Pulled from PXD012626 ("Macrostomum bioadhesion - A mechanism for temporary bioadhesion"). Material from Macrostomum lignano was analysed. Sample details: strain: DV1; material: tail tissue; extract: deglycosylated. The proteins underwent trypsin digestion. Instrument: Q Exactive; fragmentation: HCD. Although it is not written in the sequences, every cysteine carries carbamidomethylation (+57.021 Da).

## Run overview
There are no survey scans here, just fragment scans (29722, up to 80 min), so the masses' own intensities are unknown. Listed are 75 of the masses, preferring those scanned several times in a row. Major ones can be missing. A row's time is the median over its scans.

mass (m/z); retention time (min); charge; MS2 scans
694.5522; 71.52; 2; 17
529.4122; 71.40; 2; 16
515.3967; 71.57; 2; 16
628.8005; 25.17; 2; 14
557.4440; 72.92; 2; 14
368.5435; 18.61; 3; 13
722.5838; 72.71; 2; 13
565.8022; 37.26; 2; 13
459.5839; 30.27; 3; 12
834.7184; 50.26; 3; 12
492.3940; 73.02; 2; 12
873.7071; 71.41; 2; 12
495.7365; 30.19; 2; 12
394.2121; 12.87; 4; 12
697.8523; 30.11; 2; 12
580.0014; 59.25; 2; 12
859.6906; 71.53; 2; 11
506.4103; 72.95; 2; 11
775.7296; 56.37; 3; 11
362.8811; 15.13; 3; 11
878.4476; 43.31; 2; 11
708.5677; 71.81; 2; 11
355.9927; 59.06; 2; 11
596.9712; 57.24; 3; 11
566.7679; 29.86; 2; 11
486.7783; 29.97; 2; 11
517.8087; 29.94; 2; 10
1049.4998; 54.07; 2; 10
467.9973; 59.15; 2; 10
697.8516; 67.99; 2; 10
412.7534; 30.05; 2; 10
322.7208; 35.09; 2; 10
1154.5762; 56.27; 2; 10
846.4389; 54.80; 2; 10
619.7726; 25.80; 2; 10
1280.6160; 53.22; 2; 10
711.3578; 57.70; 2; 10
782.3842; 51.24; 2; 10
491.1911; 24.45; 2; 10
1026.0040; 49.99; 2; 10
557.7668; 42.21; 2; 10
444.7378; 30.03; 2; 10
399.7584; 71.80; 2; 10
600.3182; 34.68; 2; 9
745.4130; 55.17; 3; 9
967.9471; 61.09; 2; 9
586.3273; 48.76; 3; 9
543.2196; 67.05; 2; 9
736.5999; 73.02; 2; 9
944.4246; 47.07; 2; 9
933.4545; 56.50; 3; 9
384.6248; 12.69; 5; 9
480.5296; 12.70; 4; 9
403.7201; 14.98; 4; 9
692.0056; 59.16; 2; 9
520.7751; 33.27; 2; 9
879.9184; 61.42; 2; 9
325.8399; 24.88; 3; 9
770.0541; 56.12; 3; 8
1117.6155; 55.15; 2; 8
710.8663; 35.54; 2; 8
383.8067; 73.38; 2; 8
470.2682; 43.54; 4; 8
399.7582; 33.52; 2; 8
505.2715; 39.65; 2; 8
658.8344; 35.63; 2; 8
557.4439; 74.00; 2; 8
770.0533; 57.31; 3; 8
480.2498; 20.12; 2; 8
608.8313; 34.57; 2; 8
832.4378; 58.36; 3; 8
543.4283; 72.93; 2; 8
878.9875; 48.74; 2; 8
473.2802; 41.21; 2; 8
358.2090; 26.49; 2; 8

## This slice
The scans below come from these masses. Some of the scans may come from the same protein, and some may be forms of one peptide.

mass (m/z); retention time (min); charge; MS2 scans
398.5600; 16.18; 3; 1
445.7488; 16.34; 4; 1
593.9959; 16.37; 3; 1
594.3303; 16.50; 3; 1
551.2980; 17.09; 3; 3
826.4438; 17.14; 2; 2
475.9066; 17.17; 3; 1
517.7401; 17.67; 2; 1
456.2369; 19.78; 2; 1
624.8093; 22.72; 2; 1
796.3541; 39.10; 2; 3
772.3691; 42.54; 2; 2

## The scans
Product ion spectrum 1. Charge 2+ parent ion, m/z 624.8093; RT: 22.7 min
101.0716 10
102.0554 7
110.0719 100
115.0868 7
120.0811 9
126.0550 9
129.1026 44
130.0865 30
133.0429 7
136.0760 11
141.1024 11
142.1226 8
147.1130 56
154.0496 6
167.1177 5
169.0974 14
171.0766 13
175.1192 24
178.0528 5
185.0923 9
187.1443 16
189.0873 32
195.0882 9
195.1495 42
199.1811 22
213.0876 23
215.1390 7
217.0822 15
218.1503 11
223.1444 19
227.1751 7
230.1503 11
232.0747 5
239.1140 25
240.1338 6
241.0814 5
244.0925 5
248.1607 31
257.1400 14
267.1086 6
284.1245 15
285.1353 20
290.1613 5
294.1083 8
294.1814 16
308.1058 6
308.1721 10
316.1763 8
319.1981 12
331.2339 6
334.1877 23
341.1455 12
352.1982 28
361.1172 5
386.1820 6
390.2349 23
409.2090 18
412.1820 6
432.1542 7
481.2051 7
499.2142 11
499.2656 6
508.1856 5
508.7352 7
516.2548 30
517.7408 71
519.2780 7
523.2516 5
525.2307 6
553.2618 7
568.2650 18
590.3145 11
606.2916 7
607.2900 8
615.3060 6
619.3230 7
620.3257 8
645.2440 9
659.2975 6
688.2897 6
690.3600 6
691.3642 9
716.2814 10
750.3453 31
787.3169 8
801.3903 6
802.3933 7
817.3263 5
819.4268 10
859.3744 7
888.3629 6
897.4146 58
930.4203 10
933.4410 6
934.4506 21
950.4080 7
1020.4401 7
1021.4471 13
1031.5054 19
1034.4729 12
Leading candidate: ITHFCAEAATK
Probability correct: 99%
Protein: Tubulin polymerization-promoting protein family member 3 (A0A1I8GFU7)
Labelled peaks:
E immonium 102.06
H immonium 110.07
F immonium 120.08
y_1-H2O+ 129.10
y_1-NH3+ 130.09
C(cam) immonium 133.04
y_1+ 147.11
a_2+ 187.14
b_2+ 215.14
y_2-H2O+ 230.15
int. CA 232.07
int. TH 239.11
y_2+ 248.16
int. HF-CO 257.14
int. HF 285.14
int. FC 308.11
y_3+ 319.20
b_3-H2O+ 334.19
b_3+ 352.20
int. CAE 361.12
int. THF 386.18
y_4+ 390.23
int. CAEA 432.15
b_4+ 499.27
int. FCAE 508.19
y_9-H2O++ 508.74
y_9++ 517.74
y_5+ 519.28
y_10++ 568.27
y_6+ 590.31
b_5+ 659.30
y_7+ 750.35
b_7+ 859.37
y_8+ 897.41
b_8+ 930.42
y_9+ 1034.47

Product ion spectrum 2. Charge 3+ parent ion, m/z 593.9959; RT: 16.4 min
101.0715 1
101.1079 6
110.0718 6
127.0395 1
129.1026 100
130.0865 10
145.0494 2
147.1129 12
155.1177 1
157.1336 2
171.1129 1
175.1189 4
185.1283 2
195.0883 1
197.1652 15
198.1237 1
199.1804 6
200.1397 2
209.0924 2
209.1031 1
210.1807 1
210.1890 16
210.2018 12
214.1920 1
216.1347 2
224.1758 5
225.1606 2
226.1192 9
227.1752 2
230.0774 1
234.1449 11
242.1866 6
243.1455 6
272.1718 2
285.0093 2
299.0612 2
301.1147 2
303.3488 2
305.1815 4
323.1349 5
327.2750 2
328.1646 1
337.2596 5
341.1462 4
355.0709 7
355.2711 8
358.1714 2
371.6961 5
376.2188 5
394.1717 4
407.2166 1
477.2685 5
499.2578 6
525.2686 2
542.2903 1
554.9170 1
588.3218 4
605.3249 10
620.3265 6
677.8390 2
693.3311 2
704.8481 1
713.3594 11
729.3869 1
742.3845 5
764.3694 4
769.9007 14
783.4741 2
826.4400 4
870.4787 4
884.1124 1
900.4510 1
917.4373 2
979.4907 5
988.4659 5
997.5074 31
Leading candidate: KLIADNKPSAHGATAASK
Probability correct: 99%
Protein: Tubulin polymerization-promoting protein family member 3 (A0A1I8GFU7)
Labelled peaks:
a_1+ 101.11
H immonium 110.07
y_1-H2O+ 129.10
y_1-NH3+ 130.09
y_1+ 147.11
int. IA-CO 157.13
int. IA 185.13
int. HG 195.09
int. LI-CO 199.18
int. AH 209.10
a_2+ 214.19
y_2-H2O+ 216.13
b_2-H2O+ 224.18
b_2-NH3+ 225.16
int. LI 227.18
int. DN 230.08
y_2+ 234.14
b_2+ 242.19
int. NK 243.15
int. ADN 301.11
y_3+ 305.18
a_3+ 327.28
b_3-H2O+ 337.26
b_3+ 355.27
int. DNK 358.17
y_8++ 371.70
y_4+ 376.22
y_9++ 407.22
y_5+ 477.27
y_11++ 499.26
y_7+ 605.32
y_13++ 620.33
y_14++ 677.84
y_15-NH3++ 704.85
y_15++ 713.36
y_8+ 742.38
y_16++ 769.90
b_7+ 783.47
y_17++ 826.44
y_10+ 900.45
y_11-H2O+ 979.49
y_11+ 997.51

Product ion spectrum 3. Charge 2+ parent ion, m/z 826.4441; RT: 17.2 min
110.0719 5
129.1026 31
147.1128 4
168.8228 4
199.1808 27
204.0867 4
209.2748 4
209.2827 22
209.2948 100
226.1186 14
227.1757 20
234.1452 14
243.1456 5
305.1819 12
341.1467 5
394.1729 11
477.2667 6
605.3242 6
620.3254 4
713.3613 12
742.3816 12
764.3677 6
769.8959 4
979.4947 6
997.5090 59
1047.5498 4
Against scan 2, the neutral mass is about 128.09 Da lighter. The peaks in common include that scan's y_3+, y_5+, y_7+, y_8+, y_11+, y_13++, y_15++ and y_16++. Moved by the same mass: scan 2's b_3+ to 227.18 (b_2+ here).
Leading candidate: LIADNKPSAHGATAASK
Probability correct: 99%
Protein: Tubulin polymerization-promoting protein family member 3 (A0A1I8GFU7)
Labelled peaks:
H immonium 110.07
y_1-H2O+ 129.10
y_1+ 147.11
a_2+ 199.18
b_2+ 227.18
y_2+ 234.15
int. NK 243.15
y_3+ 305.18
y_5+ 477.27
y_7+ 605.32
y_13++ 620.33
y_15++ 713.36
y_8+ 742.38
y_16++ 769.90
y_11-H2O+ 979.49
y_11+ 997.51
b_10+ 1047.55

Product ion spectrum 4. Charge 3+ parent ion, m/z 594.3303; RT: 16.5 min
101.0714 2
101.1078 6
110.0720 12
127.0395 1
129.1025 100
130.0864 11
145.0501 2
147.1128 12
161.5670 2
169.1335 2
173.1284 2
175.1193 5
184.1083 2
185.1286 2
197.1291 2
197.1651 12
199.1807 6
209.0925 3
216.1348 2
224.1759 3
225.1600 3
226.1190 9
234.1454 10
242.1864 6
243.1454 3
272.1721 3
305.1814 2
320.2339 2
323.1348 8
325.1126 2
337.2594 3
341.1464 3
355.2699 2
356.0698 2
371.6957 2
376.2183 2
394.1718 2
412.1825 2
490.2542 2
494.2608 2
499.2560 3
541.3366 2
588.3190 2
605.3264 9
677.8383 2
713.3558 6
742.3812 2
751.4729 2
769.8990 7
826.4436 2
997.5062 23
Leading candidate: KLIADNKPSAHGATAASK at M+1
Probability correct: 99%
Protein: Tubulin polymerization-promoting protein family member 3 (A0A1I8GFU7)
Labelled peaks:
a_1+ 101.11
H immonium 110.07
y_1-H2O+ 129.10
y_1-NH3+ 130.09
y_1+ 147.11
b_3-H2O++ 169.13
int. IA 185.13
y_2-H2O+ 216.13
b_2-H2O+ 224.18
b_2-NH3+ 225.16
y_2+ 234.15
b_2+ 242.19
int. NK 243.15
y_3+ 305.18
b_3-H2O+ 337.26
b_3+ 355.27
y_8++ 371.70
y_4+ 376.22
y_11-H2O++ 490.25
y_11++ 499.26
b_5+ 541.34
y_7+ 605.33
y_14++ 677.84
y_15++ 713.36
y_8+ 742.38
y_16++ 769.90
y_17++ 826.44
y_11+ 997.51

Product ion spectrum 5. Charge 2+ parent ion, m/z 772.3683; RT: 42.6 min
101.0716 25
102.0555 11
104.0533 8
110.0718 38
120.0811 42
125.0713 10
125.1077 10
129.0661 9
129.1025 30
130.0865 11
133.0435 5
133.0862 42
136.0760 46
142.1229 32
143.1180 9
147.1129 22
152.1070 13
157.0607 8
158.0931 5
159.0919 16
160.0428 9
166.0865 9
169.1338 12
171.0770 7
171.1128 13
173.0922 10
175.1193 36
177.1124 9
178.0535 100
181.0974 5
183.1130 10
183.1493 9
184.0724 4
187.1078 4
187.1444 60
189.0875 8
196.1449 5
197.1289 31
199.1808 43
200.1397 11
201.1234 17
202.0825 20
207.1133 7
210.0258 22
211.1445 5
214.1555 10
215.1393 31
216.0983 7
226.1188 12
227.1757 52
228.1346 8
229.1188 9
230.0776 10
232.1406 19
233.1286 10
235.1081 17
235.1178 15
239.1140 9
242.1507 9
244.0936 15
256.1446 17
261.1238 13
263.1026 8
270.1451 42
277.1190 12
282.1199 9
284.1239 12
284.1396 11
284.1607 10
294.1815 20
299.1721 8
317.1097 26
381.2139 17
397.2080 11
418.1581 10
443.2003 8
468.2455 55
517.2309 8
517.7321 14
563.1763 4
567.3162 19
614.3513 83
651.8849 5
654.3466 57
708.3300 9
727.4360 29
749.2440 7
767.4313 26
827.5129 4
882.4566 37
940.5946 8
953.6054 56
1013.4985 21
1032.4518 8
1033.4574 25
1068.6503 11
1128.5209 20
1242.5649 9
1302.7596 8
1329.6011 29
Leading candidate: LTSNDMDISVSSFK
Probability correct: 99%
Protein: a variant or close relative of Tubulin polymerization-promoting protein family member 3 (A0A1I8GFU7)
Labelled peaks:
M immonium 104.05
F immonium 120.08
y_1-H2O+ 129.10
y_1-NH3+ 130.09
y_1+ 147.11
a_2+ 187.14
b_2-H2O+ 197.13
b_2+ 215.14
b_3-H2O+ 284.16
y_2+ 294.18
int. SND 317.11
y_3+ 381.21
int. TSND 418.16
y_4+ 468.25
y_5+ 567.32
y_6+ 654.35
y_7+ 767.43
y_8+ 882.46
y_9+ 1013.50
y_10+ 1128.52
y_11+ 1242.56
y_12+ 1329.60

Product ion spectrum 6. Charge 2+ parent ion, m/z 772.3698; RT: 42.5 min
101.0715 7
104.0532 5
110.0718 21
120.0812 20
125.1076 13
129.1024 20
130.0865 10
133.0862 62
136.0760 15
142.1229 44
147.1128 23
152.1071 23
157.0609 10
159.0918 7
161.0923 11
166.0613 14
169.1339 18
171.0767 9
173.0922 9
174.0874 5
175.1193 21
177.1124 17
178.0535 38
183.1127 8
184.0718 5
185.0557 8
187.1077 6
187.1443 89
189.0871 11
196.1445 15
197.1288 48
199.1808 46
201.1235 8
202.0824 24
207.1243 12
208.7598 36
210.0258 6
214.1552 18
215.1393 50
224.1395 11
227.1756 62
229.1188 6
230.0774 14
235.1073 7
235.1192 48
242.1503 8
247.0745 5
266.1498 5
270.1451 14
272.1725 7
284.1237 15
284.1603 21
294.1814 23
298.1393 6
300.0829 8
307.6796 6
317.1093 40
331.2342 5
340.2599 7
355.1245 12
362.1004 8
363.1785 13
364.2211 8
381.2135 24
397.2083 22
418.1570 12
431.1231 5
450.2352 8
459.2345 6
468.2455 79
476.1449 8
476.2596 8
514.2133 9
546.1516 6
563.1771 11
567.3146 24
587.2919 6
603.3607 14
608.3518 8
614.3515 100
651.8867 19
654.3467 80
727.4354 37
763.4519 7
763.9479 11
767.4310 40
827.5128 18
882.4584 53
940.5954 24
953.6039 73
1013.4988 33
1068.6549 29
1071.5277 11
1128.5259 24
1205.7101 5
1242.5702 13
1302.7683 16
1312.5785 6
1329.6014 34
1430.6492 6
The same precursor as scan 5 and at about the same time. Recurring here: scan 5's y_5+, y_6+, y_7+, y_8+, y_9+, y_10+, y_11+ and y_12+.
Leading candidate: LTSNDMDISVSSFK
Probability correct: 99%
Protein: a variant or close relative of Tubulin polymerization-promoting protein family member 3 (A0A1I8GFU7)
Labelled peaks:
M immonium 104.05
F immonium 120.08
y_1-H2O+ 129.10
y_1-NH3+ 130.09
y_1+ 147.11
a_2+ 187.14
b_2-H2O+ 197.13
b_2+ 215.14
b_3-H2O+ 284.16
y_2+ 294.18
int. SND 317.11
int. DMD 362.10
y_3+ 381.21
int. TSND 418.16
y_4-H2O+ 450.24
y_4+ 468.25
int. NDMD 476.14
b_5-NH3+ 514.21
y_5+ 567.31
y_6+ 654.35
y_7+ 767.43
y_8+ 882.46
y_9+ 1013.50
y_10+ 1128.53
y_11+ 1242.57
y_12-NH3+ 1312.58
y_12+ 1329.60
y_13+ 1430.65

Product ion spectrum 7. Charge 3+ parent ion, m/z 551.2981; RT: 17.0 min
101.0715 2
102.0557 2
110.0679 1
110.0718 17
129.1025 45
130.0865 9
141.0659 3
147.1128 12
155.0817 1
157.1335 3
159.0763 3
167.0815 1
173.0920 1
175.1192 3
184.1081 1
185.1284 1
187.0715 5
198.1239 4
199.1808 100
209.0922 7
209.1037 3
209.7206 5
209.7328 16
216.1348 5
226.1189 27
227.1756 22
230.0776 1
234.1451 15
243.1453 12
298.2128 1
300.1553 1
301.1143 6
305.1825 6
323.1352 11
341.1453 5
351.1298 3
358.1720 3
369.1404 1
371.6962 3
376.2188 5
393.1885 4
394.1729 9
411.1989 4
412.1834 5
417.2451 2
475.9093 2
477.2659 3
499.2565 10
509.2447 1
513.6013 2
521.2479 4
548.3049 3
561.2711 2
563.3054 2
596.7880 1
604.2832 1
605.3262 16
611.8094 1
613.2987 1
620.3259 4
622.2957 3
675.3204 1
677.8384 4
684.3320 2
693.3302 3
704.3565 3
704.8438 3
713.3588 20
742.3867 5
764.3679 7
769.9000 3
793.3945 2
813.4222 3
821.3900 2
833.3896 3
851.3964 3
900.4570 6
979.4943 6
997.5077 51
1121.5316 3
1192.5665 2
Same neutral mass as scan 3, in a different charge state and at about the same time. Recurring here: scan 3's y_3+, y_5+, y_7+, y_8+, y_11+, y_13++, y_15++ and y_16++.
Leading candidate: LIADNKPSAHGATAASK
Probability correct: 99%
Protein: Tubulin polymerization-promoting protein family member 3 (A0A1I8GFU7)
Labelled peaks:
H immonium 110.07
y_1-H2O+ 129.10
y_1-NH3+ 130.09
int. SA-H2O 141.07
y_1+ 147.11
int. AT-H2O 155.08
int. IA-CO 157.13
int. SA 159.08
int. AT 173.09
int. IA 185.13
int. AD 187.07
a_2+ 199.18
int. AH 209.10
y_2-H2O+ 216.13
b_2+ 227.18
int. DN 230.08
y_2+ 234.15
int. NK 243.15
b_3+ 298.21
int. IAD 300.16
int. ADN 301.11
y_3+ 305.18
int. DNK 358.17
y_8++ 371.70
y_4+ 376.22
int. PSAH 393.19
y_15+++ 475.91
y_5+ 477.27
y_11++ 499.26
y_16+++ 513.60
int. PSAHGA 521.25
y_6+ 548.30
y_12++ 563.31
y_7+ 605.33
y_13-NH3++ 611.81
y_13++ 620.33
y_14++ 677.84
y_15-H2O++ 704.36
y_15-NH3++ 704.84
y_15++ 713.36
y_8+ 742.39
y_16++ 769.90
y_9+ 813.42
y_10+ 900.46
y_11-H2O+ 979.49
y_11+ 997.51

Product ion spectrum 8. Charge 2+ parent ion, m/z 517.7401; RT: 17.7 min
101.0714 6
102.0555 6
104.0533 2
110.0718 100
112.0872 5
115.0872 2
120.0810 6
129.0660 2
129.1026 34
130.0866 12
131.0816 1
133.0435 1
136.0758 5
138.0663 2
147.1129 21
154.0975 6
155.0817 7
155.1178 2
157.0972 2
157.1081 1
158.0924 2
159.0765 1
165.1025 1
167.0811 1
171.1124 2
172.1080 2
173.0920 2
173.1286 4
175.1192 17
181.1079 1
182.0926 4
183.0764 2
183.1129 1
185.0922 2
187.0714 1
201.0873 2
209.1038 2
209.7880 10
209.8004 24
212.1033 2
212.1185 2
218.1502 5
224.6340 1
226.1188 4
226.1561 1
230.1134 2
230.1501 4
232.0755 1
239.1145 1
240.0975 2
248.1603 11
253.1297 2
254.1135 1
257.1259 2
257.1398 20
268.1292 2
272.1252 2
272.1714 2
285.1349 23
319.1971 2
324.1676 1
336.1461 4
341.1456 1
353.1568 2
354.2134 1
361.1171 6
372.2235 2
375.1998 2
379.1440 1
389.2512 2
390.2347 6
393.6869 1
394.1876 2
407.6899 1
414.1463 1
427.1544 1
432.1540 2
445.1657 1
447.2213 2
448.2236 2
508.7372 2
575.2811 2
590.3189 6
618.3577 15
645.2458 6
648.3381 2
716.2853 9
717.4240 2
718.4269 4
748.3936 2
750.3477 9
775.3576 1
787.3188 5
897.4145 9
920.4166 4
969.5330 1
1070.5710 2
Against scan 1, this peptide measures about 214.14 Da lighter. Shared peaks include scan 1's y_1+, y_2+, y_3+, y_4+, y_6+, y_7+ and y_8+. Moved by the same mass: scan 1's b_4+ to 285.13 (b_2+ here), b_5+ to 445.17 (b_3+ here), b_7+ to 645.25 (b_5+ here), b_8+ to 716.29 (b_6+ here).
Leading candidate: HFCAEAATK
Probability correct: 99%
Protein: Tubulin polymerization-promoting protein family member 3 (A0A1I8GFU7)
Labelled peaks:
E immonium 102.06
H immonium 110.07
F immonium 120.08
y_1-H2O+ 129.10
y_1-NH3+ 130.09
C(cam) immonium 133.04
y_1+ 147.11
int. AT-H2O 155.08
int. AT 173.09
int. AE-H2O 183.08
int. AE 201.09
y_2-H2O+ 230.15
int. CA 232.08
y_2+ 248.16
int. AEA-H2O 254.11
a_2+ 257.14
int. AEA 272.13
b_2+ 285.13
y_3+ 319.20
int. CAE 361.12
y_4-H2O+ 372.22
int. FCA 379.14
y_4+ 390.23
b_3-H2O+ 427.15
int. CAEA 432.15
b_3+ 445.17
precursor-H2O++ 508.74
y_6+ 590.32
b_5+ 645.25
b_6+ 716.29
y_7+ 750.35
b_7+ 787.32
y_8+ 897.41

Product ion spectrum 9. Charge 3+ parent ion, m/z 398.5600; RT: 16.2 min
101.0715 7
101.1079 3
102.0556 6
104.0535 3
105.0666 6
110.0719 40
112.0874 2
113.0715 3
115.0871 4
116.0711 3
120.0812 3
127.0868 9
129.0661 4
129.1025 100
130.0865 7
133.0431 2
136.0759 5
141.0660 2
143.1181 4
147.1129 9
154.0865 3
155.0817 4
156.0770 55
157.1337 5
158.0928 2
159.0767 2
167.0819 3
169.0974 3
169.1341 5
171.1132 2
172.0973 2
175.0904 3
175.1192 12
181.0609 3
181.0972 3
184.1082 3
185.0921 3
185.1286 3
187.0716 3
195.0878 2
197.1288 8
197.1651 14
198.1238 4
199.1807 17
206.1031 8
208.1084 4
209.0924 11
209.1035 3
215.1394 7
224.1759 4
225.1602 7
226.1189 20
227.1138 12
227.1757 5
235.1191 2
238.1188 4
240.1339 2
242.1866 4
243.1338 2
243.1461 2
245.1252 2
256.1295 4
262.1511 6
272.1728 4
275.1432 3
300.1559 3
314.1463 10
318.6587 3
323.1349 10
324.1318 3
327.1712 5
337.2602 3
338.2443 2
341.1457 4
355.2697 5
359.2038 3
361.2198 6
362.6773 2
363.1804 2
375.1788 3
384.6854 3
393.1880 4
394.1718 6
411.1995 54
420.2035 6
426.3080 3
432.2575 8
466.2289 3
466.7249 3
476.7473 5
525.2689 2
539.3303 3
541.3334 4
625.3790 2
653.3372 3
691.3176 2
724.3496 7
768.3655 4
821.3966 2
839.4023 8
Compared with scan 2, this peptide measures about 586.31 Da lighter. Shared peaks include scan 2's b_2+ and b_3+. Shifted by that mass, divided by the ion's charge: that scan's y_8+ to 156.08 (y_1+ here), y_10+ to 314.15 (y_3+ here), y_11+ to 411.20 (y_4+ here), y_11++ to 206.10 (y_4++ here), y_13++ to 327.17 (y_6++ here).
Leading candidate: KLIADNKPSAH
Probability correct: 99%
Protein: Tubulin polymerization-promoting protein family member 3 (A0A1I8GFU7)
Labelled peaks:
a_1+ 101.11
H immonium 110.07
y_1+ 156.08
b_3-H2O++ 169.13
y_4++ 206.10
y_2-H2O+ 209.10
b_2-H2O+ 224.18
b_2-NH3+ 225.16
y_2+ 227.11
int. PSA-H2O 238.12
b_2+ 242.19
int. PSA 256.13
int. IAD 300.16
y_3+ 314.15
y_6-NH3++ 318.66
y_6++ 327.17
b_3-H2O+ 337.26
b_3-NH3+ 338.24
b_3+ 355.27
y_7++ 384.69
y_4-H2O+ 393.19
y_4+ 411.20
y_8++ 420.20
b_4+ 426.31
b_8-NH3++ 432.26
y_9++ 476.75
b_5+ 541.33
y_6+ 653.34
y_7+ 768.37
y_8-H2O+ 821.40
y_8+ 839.40

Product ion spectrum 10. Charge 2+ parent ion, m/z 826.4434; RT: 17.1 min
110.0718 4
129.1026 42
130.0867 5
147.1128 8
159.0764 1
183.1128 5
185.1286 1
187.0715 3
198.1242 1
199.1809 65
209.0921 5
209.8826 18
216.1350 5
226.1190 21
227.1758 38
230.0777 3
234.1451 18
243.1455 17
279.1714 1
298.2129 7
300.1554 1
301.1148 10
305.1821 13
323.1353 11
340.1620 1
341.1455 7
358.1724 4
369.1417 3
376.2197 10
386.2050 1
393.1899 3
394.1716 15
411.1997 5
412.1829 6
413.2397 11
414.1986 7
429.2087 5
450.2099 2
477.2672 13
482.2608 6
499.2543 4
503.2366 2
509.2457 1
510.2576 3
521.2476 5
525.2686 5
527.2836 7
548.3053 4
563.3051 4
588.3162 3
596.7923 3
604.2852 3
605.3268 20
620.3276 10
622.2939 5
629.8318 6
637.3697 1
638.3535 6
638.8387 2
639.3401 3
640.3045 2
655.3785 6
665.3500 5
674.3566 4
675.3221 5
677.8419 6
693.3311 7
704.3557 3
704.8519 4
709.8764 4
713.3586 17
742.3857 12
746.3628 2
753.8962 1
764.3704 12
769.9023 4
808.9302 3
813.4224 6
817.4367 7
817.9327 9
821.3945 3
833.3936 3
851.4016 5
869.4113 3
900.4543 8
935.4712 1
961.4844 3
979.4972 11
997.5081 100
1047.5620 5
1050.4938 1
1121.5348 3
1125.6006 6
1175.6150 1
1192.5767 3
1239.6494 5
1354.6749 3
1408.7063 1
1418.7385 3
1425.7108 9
The same neutral mass as scan 7, in a different charge state and at about the same time. The peaks in common include scan 7's y_10+, y_11+, y_11++, y_12++, y_13++, y_14++, y_15++ and y_16++.
Leading candidate: LIADNKPSAHGATAASK
Probability correct: 99%
Protein: Tubulin polymerization-promoting protein family member 3 (A0A1I8GFU7)
Labelled peaks:
H immonium 110.07
y_1-H2O+ 129.10
y_1-NH3+ 130.09
y_1+ 147.11
int. SA 159.08
int. IA 185.13
int. AD 187.07
a_2+ 199.18
y_2-H2O+ 216.14
b_2+ 227.18
int. DN 230.08
y_2+ 234.15
int. NK 243.15
b_3+ 298.21
int. IAD 300.16
int. ADN 301.11
y_3+ 305.18
int. DNK 358.17
y_4+ 376.22
int. PSAH 393.19
b_4+ 413.24
int. IADN 414.20
int. ADNK 429.21
int. PSAHG 450.21
y_5+ 477.27
y_11++ 499.25
b_5-NH3+ 510.26
int. PSAHGA 521.25
b_5+ 527.28
y_6+ 548.31
y_12++ 563.31
b_12++ 588.32
y_7+ 605.33
y_13++ 620.33
b_13-H2O++ 629.83
b_6-H2O+ 637.37
b_6-NH3+ 638.35
b_13++ 638.84
b_13++ isotope 639.34
b_6+ 655.38
b_14-H2O++ 665.35
b_14++ 674.36
y_14++ 677.84
y_15-H2O++ 704.36
y_15-NH3++ 704.85
b_15++ 709.88
y_15++ 713.36
y_8+ 742.39
y_16++ 769.90
y_9+ 813.42
precursor-H2O++ 817.44
precursor-NH3++ 817.93
y_10+ 900.45
y_11-H2O+ 979.50
y_11+ 997.51
b_10+ 1047.56
y_12+ 1125.60
b_12+ 1175.62
y_13+ 1239.65
y_14+ 1354.67
b_15+ 1418.74
y_15+ 1425.71

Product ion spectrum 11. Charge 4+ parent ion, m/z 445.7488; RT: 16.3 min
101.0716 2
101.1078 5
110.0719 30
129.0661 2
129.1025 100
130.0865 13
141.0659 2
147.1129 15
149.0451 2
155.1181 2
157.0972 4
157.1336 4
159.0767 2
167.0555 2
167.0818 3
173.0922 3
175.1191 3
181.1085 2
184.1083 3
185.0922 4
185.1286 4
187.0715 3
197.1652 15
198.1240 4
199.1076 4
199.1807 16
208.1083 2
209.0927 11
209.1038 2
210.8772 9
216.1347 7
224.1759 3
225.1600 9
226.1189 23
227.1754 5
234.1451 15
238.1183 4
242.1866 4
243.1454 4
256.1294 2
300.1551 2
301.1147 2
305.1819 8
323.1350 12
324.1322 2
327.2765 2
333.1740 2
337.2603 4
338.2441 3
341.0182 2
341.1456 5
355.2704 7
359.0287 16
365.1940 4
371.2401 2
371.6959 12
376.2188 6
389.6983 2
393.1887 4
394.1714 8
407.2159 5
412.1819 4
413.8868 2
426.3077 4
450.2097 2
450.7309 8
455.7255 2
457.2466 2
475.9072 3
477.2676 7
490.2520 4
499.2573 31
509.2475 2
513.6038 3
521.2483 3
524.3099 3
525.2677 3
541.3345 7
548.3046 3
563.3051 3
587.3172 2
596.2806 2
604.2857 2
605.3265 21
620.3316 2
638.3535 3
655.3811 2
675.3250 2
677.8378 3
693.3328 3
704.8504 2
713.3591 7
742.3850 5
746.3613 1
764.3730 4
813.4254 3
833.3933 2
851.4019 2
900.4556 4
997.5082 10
Same neutral mass as scan 2, at another charge and at about the same time. Shared peaks include scan 2's y_8++, y_9++, y_10+, y_11+, y_11++, y_13++, y_14++ and y_15++.
Leading candidate: KLIADNKPSAHGATAASK
Probability correct: 99%
Protein: Tubulin polymerization-promoting protein family member 3 (A0A1I8GFU7)
Labelled peaks:
int. GA-CO 101.07
a_1+ 101.11
H immonium 110.07
int. GA 129.07
y_1-H2O+ 129.10
y_1-NH3+ 130.09
int. SA-H2O 141.07
y_1+ 147.11
int. PS-CO 157.10
int. IA-CO 157.13
int. SA 159.08
int. PS-H2O 167.08
int. AT 173.09
int. AH-CO 181.11
int. PS 185.09
int. IA 185.13
int. AD 187.07
int. LI-CO 199.18
int. AH 209.10
y_2-H2O+ 216.13
b_2-H2O+ 224.18
b_2-NH3+ 225.16
int. LI 227.18
y_2+ 234.15
int. PSA-H2O 238.12
b_2+ 242.19
int. NK 243.15
int. PSA 256.13
int. IAD 300.16
int. ADN 301.11
y_3+ 305.18
a_3+ 327.28
y_11+++ 333.17
b_3-H2O+ 337.26
b_3-NH3+ 338.24
b_3+ 355.27
y_8++ 371.70
y_4+ 376.22
int. PSAH 393.19
y_9++ 407.22
y_13+++ 413.89
b_4+ 426.31
int. PSAHG 450.21
y_10++ 450.73
y_15+++ 475.91
y_5+ 477.27
y_11-H2O++ 490.25
y_11++ 499.26
y_16+++ 513.60
int. PSAHGA 521.25
b_5-NH3+ 524.31
b_5+ 541.33
y_6+ 548.30
y_12++ 563.31
y_7-H2O+ 587.32
y_7+ 605.33
y_13++ 620.33
b_6-NH3+ 638.35
b_6+ 655.38
y_14++ 677.84
y_15-NH3++ 704.85
y_15++ 713.36
y_8+ 742.39
y_9+ 813.43
y_10+ 900.46
y_11+ 997.51

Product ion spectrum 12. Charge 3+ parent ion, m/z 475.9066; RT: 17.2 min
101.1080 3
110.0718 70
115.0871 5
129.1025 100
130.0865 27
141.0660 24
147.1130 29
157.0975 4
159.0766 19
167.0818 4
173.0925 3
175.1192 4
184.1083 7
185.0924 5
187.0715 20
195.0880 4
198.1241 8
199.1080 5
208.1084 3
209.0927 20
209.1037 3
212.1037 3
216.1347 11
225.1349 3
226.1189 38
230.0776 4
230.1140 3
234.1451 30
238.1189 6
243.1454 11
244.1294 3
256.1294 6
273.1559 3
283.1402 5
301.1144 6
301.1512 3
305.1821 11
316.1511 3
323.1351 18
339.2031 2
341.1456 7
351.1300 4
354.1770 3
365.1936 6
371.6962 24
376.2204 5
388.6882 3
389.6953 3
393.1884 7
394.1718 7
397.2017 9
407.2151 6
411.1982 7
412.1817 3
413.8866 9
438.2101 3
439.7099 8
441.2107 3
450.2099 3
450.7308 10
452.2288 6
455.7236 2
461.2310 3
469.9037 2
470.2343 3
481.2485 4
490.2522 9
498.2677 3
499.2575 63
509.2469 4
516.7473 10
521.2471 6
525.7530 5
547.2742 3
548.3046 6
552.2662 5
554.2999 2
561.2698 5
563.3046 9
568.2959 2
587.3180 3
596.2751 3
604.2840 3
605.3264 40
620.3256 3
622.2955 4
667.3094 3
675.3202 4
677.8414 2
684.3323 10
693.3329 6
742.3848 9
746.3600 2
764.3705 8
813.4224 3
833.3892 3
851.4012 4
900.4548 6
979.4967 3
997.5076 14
Against scan 10, the neutral mass is about 226.17 Da lighter. Shared peaks include that scan's y_8+, y_9+, y_10+, y_11+, y_11++, y_12++, y_13++ and y_14++. Shifted by that mass, divided by the ion's charge: scan 10's b_4+ to 187.07 (b_2+ here), b_5+ to 301.11 (b_3+ here), b_13++ to 525.75 (b_11++ here), b_14++ to 561.27 (b_12++ here).
Leading candidate: ADNKPSAHGATAASK
Probability correct: 99%
Protein: Tubulin polymerization-promoting protein family member 3 (A0A1I8GFU7)
Labelled peaks:
K immonium 101.11
H immonium 110.07
y_1-H2O+ 129.10
y_1-NH3+ 130.09
y_1+ 147.11
int. PS-CO 157.10
a_2+ 159.08
int. PS-H2O 167.08
int. AT 173.09
int. PS 185.09
b_2+ 187.07
int. HG 195.09
int. AH 209.10
int. GAT-H2O 212.10
y_2-H2O+ 216.13
int. ATA-H2O 226.12
int. DN 230.08
int. GAT 230.11
y_2+ 234.15
int. PSA-H2O 238.12
int. NK 243.15
int. ATA 244.13
int. PSA 256.13
b_3+ 301.11
int. GATA 301.15
y_3+ 305.18
y_8++ 371.70
y_4+ 376.22
int. PSAH 393.19
y_9++ 407.22
b_8++ 411.20
b_4-NH3+ 412.18
y_13+++ 413.89
b_9++ 439.71
int. PSAHG 450.21
y_10++ 450.73
y_14+++ 452.23
precursor-H2O+++ 469.90
precursor-NH3+++ 470.23
y_11-H2O++ 490.25
y_11++ 499.26
b_11-H2O++ 516.75
int. PSAHGA 521.25
b_11++ 525.75
y_6+ 548.30
b_12-H2O++ 552.27
y_12-H2O++ 554.30
b_12++ 561.27
y_12++ 563.30
y_7-H2O+ 587.32
y_7+ 605.33
y_13++ 620.33
b_7-NH3+ 667.31
y_14++ 677.84
b_7+ 684.33
y_8+ 742.38
y_9+ 813.42
y_10+ 900.45
y_11-H2O+ 979.50
y_11+ 997.51

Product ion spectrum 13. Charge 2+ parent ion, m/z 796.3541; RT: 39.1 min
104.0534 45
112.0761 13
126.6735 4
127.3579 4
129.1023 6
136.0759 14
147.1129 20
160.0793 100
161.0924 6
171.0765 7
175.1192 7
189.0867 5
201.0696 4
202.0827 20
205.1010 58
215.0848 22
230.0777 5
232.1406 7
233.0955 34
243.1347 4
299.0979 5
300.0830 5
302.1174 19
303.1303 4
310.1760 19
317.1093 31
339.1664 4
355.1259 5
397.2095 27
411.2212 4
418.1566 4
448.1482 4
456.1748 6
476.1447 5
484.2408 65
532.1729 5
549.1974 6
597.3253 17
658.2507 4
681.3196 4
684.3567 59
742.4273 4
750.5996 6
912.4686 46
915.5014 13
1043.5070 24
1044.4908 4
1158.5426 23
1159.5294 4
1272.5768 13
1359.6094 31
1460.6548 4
Leading candidate: MTSNDMDISISSYK
Probability correct: 99%
Protein: Tubulin polymerization-promoting protein family member 3 (A0A1I8GFU7)
Labelled peaks:
M immonium 104.05
y_1-H2O+ 129.10
Y immonium 136.08
y_1+ 147.11
int. TS-CO 161.09
int. TS-H2O 171.08
int. TS 189.09
int. SN 202.08
a_2+ 205.10
b_2-H2O+ 215.08
int. ND 230.08
b_2+ 233.10
int. SND-H2O 299.10
b_3-H2O+ 302.12
int. TSN 303.13
y_2+ 310.18
int. SND 317.11
y_3+ 397.21
int. TSND 418.16
int. SNDM 448.15
int. NDMD 476.14
y_4+ 484.24
b_5-NH3+ 532.17
b_5+ 549.20
y_5+ 597.33
y_6+ 684.36
y_8+ 912.47
y_9+ 1043.51
y_10+ 1158.54
y_11+ 1272.58
y_12+ 1359.61
y_13+ 1460.65

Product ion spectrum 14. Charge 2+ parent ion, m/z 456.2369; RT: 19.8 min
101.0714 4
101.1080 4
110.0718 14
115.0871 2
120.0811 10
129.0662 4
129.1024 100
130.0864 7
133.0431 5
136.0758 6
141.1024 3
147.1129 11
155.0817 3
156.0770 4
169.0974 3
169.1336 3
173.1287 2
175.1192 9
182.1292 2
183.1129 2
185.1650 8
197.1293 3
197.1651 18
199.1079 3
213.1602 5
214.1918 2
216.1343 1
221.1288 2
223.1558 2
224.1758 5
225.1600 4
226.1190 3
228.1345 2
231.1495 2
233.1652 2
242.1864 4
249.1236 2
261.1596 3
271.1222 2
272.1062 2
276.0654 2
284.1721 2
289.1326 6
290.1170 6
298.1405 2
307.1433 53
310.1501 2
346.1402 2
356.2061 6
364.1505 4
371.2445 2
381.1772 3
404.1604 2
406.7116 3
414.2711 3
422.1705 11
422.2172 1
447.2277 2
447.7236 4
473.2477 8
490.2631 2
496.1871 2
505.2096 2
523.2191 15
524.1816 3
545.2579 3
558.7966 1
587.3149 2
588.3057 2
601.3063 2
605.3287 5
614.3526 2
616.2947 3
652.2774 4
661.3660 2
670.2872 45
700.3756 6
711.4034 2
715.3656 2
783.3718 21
Leading candidate: KIFTDCK
Probability correct: 99%
Protein: Tubulin polymerization-promoting protein family member 3 (A0A1I8GFU7)
Labelled peaks:
a_1+ 101.11
F immonium 120.08
y_1-H2O+ 129.10
y_1-NH3+ 130.09
C(cam) immonium 133.04
y_1+ 147.11
a_2+ 214.19
int. FT-CO 221.13
b_2-H2O+ 224.18
b_2-NH3+ 225.16
int. IF-CO 233.17
b_2+ 242.19
int. FT 249.12
int. IF 261.16
int. DC 276.07
y_2-H2O+ 289.13
y_2-NH3+ 290.12
y_2+ 307.14
int. FTD-H2O 346.14
int. FTD 364.15
b_3-H2O+ 371.24
y_3-H2O+ 404.16
y_3+ 422.17
precursor-H2O++ 447.23
precursor-NH3++ 447.72
y_4-H2O+ 505.21
y_4+ 523.22
int. FTDC 524.18
b_5-H2O+ 587.31
b_5-NH3+ 588.31
b_5+ 605.33
y_5-H2O+ 652.28
y_5+ 670.29
y_6+ 783.37

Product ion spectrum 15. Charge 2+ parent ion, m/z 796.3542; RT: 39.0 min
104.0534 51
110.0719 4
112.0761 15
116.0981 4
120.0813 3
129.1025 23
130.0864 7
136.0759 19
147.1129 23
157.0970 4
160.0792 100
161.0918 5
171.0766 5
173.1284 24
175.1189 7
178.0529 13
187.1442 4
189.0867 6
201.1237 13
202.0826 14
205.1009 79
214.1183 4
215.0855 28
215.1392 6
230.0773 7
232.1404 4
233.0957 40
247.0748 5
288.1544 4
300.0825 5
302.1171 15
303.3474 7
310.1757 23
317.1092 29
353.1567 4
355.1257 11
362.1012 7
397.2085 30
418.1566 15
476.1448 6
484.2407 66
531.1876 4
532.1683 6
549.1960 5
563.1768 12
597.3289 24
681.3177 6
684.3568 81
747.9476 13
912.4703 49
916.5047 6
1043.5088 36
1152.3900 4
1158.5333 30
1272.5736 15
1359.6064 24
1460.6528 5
Same precursor as scan 13 and at about the same time. Shared peaks include that scan's y_5+, y_6+, y_8+, y_9+, y_10+, y_11+, y_12+ and y_13+.
Leading candidate: MTSNDMDISISSYK
Probability correct: 99%
Protein: Tubulin polymerization-promoting protein family member 3 (A0A1I8GFU7)
Labelled peaks:
M immonium 104.05
y_1-H2O+ 129.10
y_1-NH3+ 130.09
Y immonium 136.08
y_1+ 147.11
int. TS-CO 161.09
int. TS-H2O 171.08
int. IS-CO 173.13
int. TS 189.09
int. IS 201.12
int. SN 202.08
a_2+ 205.10
b_2-H2O+ 215.09
int. ND 230.08
b_2+ 233.10
int. DM 247.07
int. SIS 288.15
b_3-H2O+ 302.12
y_2+ 310.18
int. SND 317.11
int. DMD 362.10
y_3+ 397.21
int. TSND 418.16
int. NDMD 476.14
y_4+ 484.24
b_5-H2O+ 531.19
b_5-NH3+ 532.17
b_5+ 549.20
y_5+ 597.33
y_6+ 684.36
y_8+ 912.47
y_9+ 1043.51
y_10+ 1158.53
y_11+ 1272.57
y_12+ 1359.61
y_13+ 1460.65

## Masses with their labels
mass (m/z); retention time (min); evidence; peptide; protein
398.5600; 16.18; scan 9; KLIADNKPSAH; Tubulin polymerization-promoting protein family member 3 (A0A1I8GFU7)
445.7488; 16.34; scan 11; KLIADNKPSAHGATAASK; Tubulin polymerization-promoting protein family member 3 (A0A1I8GFU7)
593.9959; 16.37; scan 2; KLIADNKPSAHGATAASK; Tubulin polymerization-promoting protein family member 3 (A0A1I8GFU7)
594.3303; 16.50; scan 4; KLIADNKPSAHGATAASK at M+1; Tubulin polymerization-promoting protein family member 3 (A0A1I8GFU7)
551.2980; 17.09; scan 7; LIADNKPSAHGATAASK; Tubulin polymerization-promoting protein family member 3 (A0A1I8GFU7)
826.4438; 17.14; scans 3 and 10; LIADNKPSAHGATAASK; Tubulin polymerization-promoting protein family member 3 (A0A1I8GFU7)
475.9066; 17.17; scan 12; ADNKPSAHGATAASK; Tubulin polymerization-promoting protein family member 3 (A0A1I8GFU7)
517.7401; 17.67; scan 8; HFCAEAATK; Tubulin polymerization-promoting protein family member 3 (A0A1I8GFU7)
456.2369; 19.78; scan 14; KIFTDCK; Tubulin polymerization-promoting protein family member 3 (A0A1I8GFU7)
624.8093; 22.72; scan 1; ITHFCAEAATK; Tubulin polymerization-promoting protein family member 3 (A0A1I8GFU7)
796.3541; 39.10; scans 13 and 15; MTSNDMDISISSYK; Tubulin polymerization-promoting protein family member 3 (A0A1I8GFU7)
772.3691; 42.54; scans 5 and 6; LTSNDMDISVSSFK; a variant or close relative of Tubulin polymerization-promoting protein family member 3 (A0A1I8GFU7)

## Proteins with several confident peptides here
- Scans 1, 2, 3, 4, 5, 6, 7, 8, 9, 10, 11, 12, 13, 14 and 15: 9 peptides of Tubulin polymerization-promoting protein family member 3 (A0A1I8GFU7) or of its close relatives.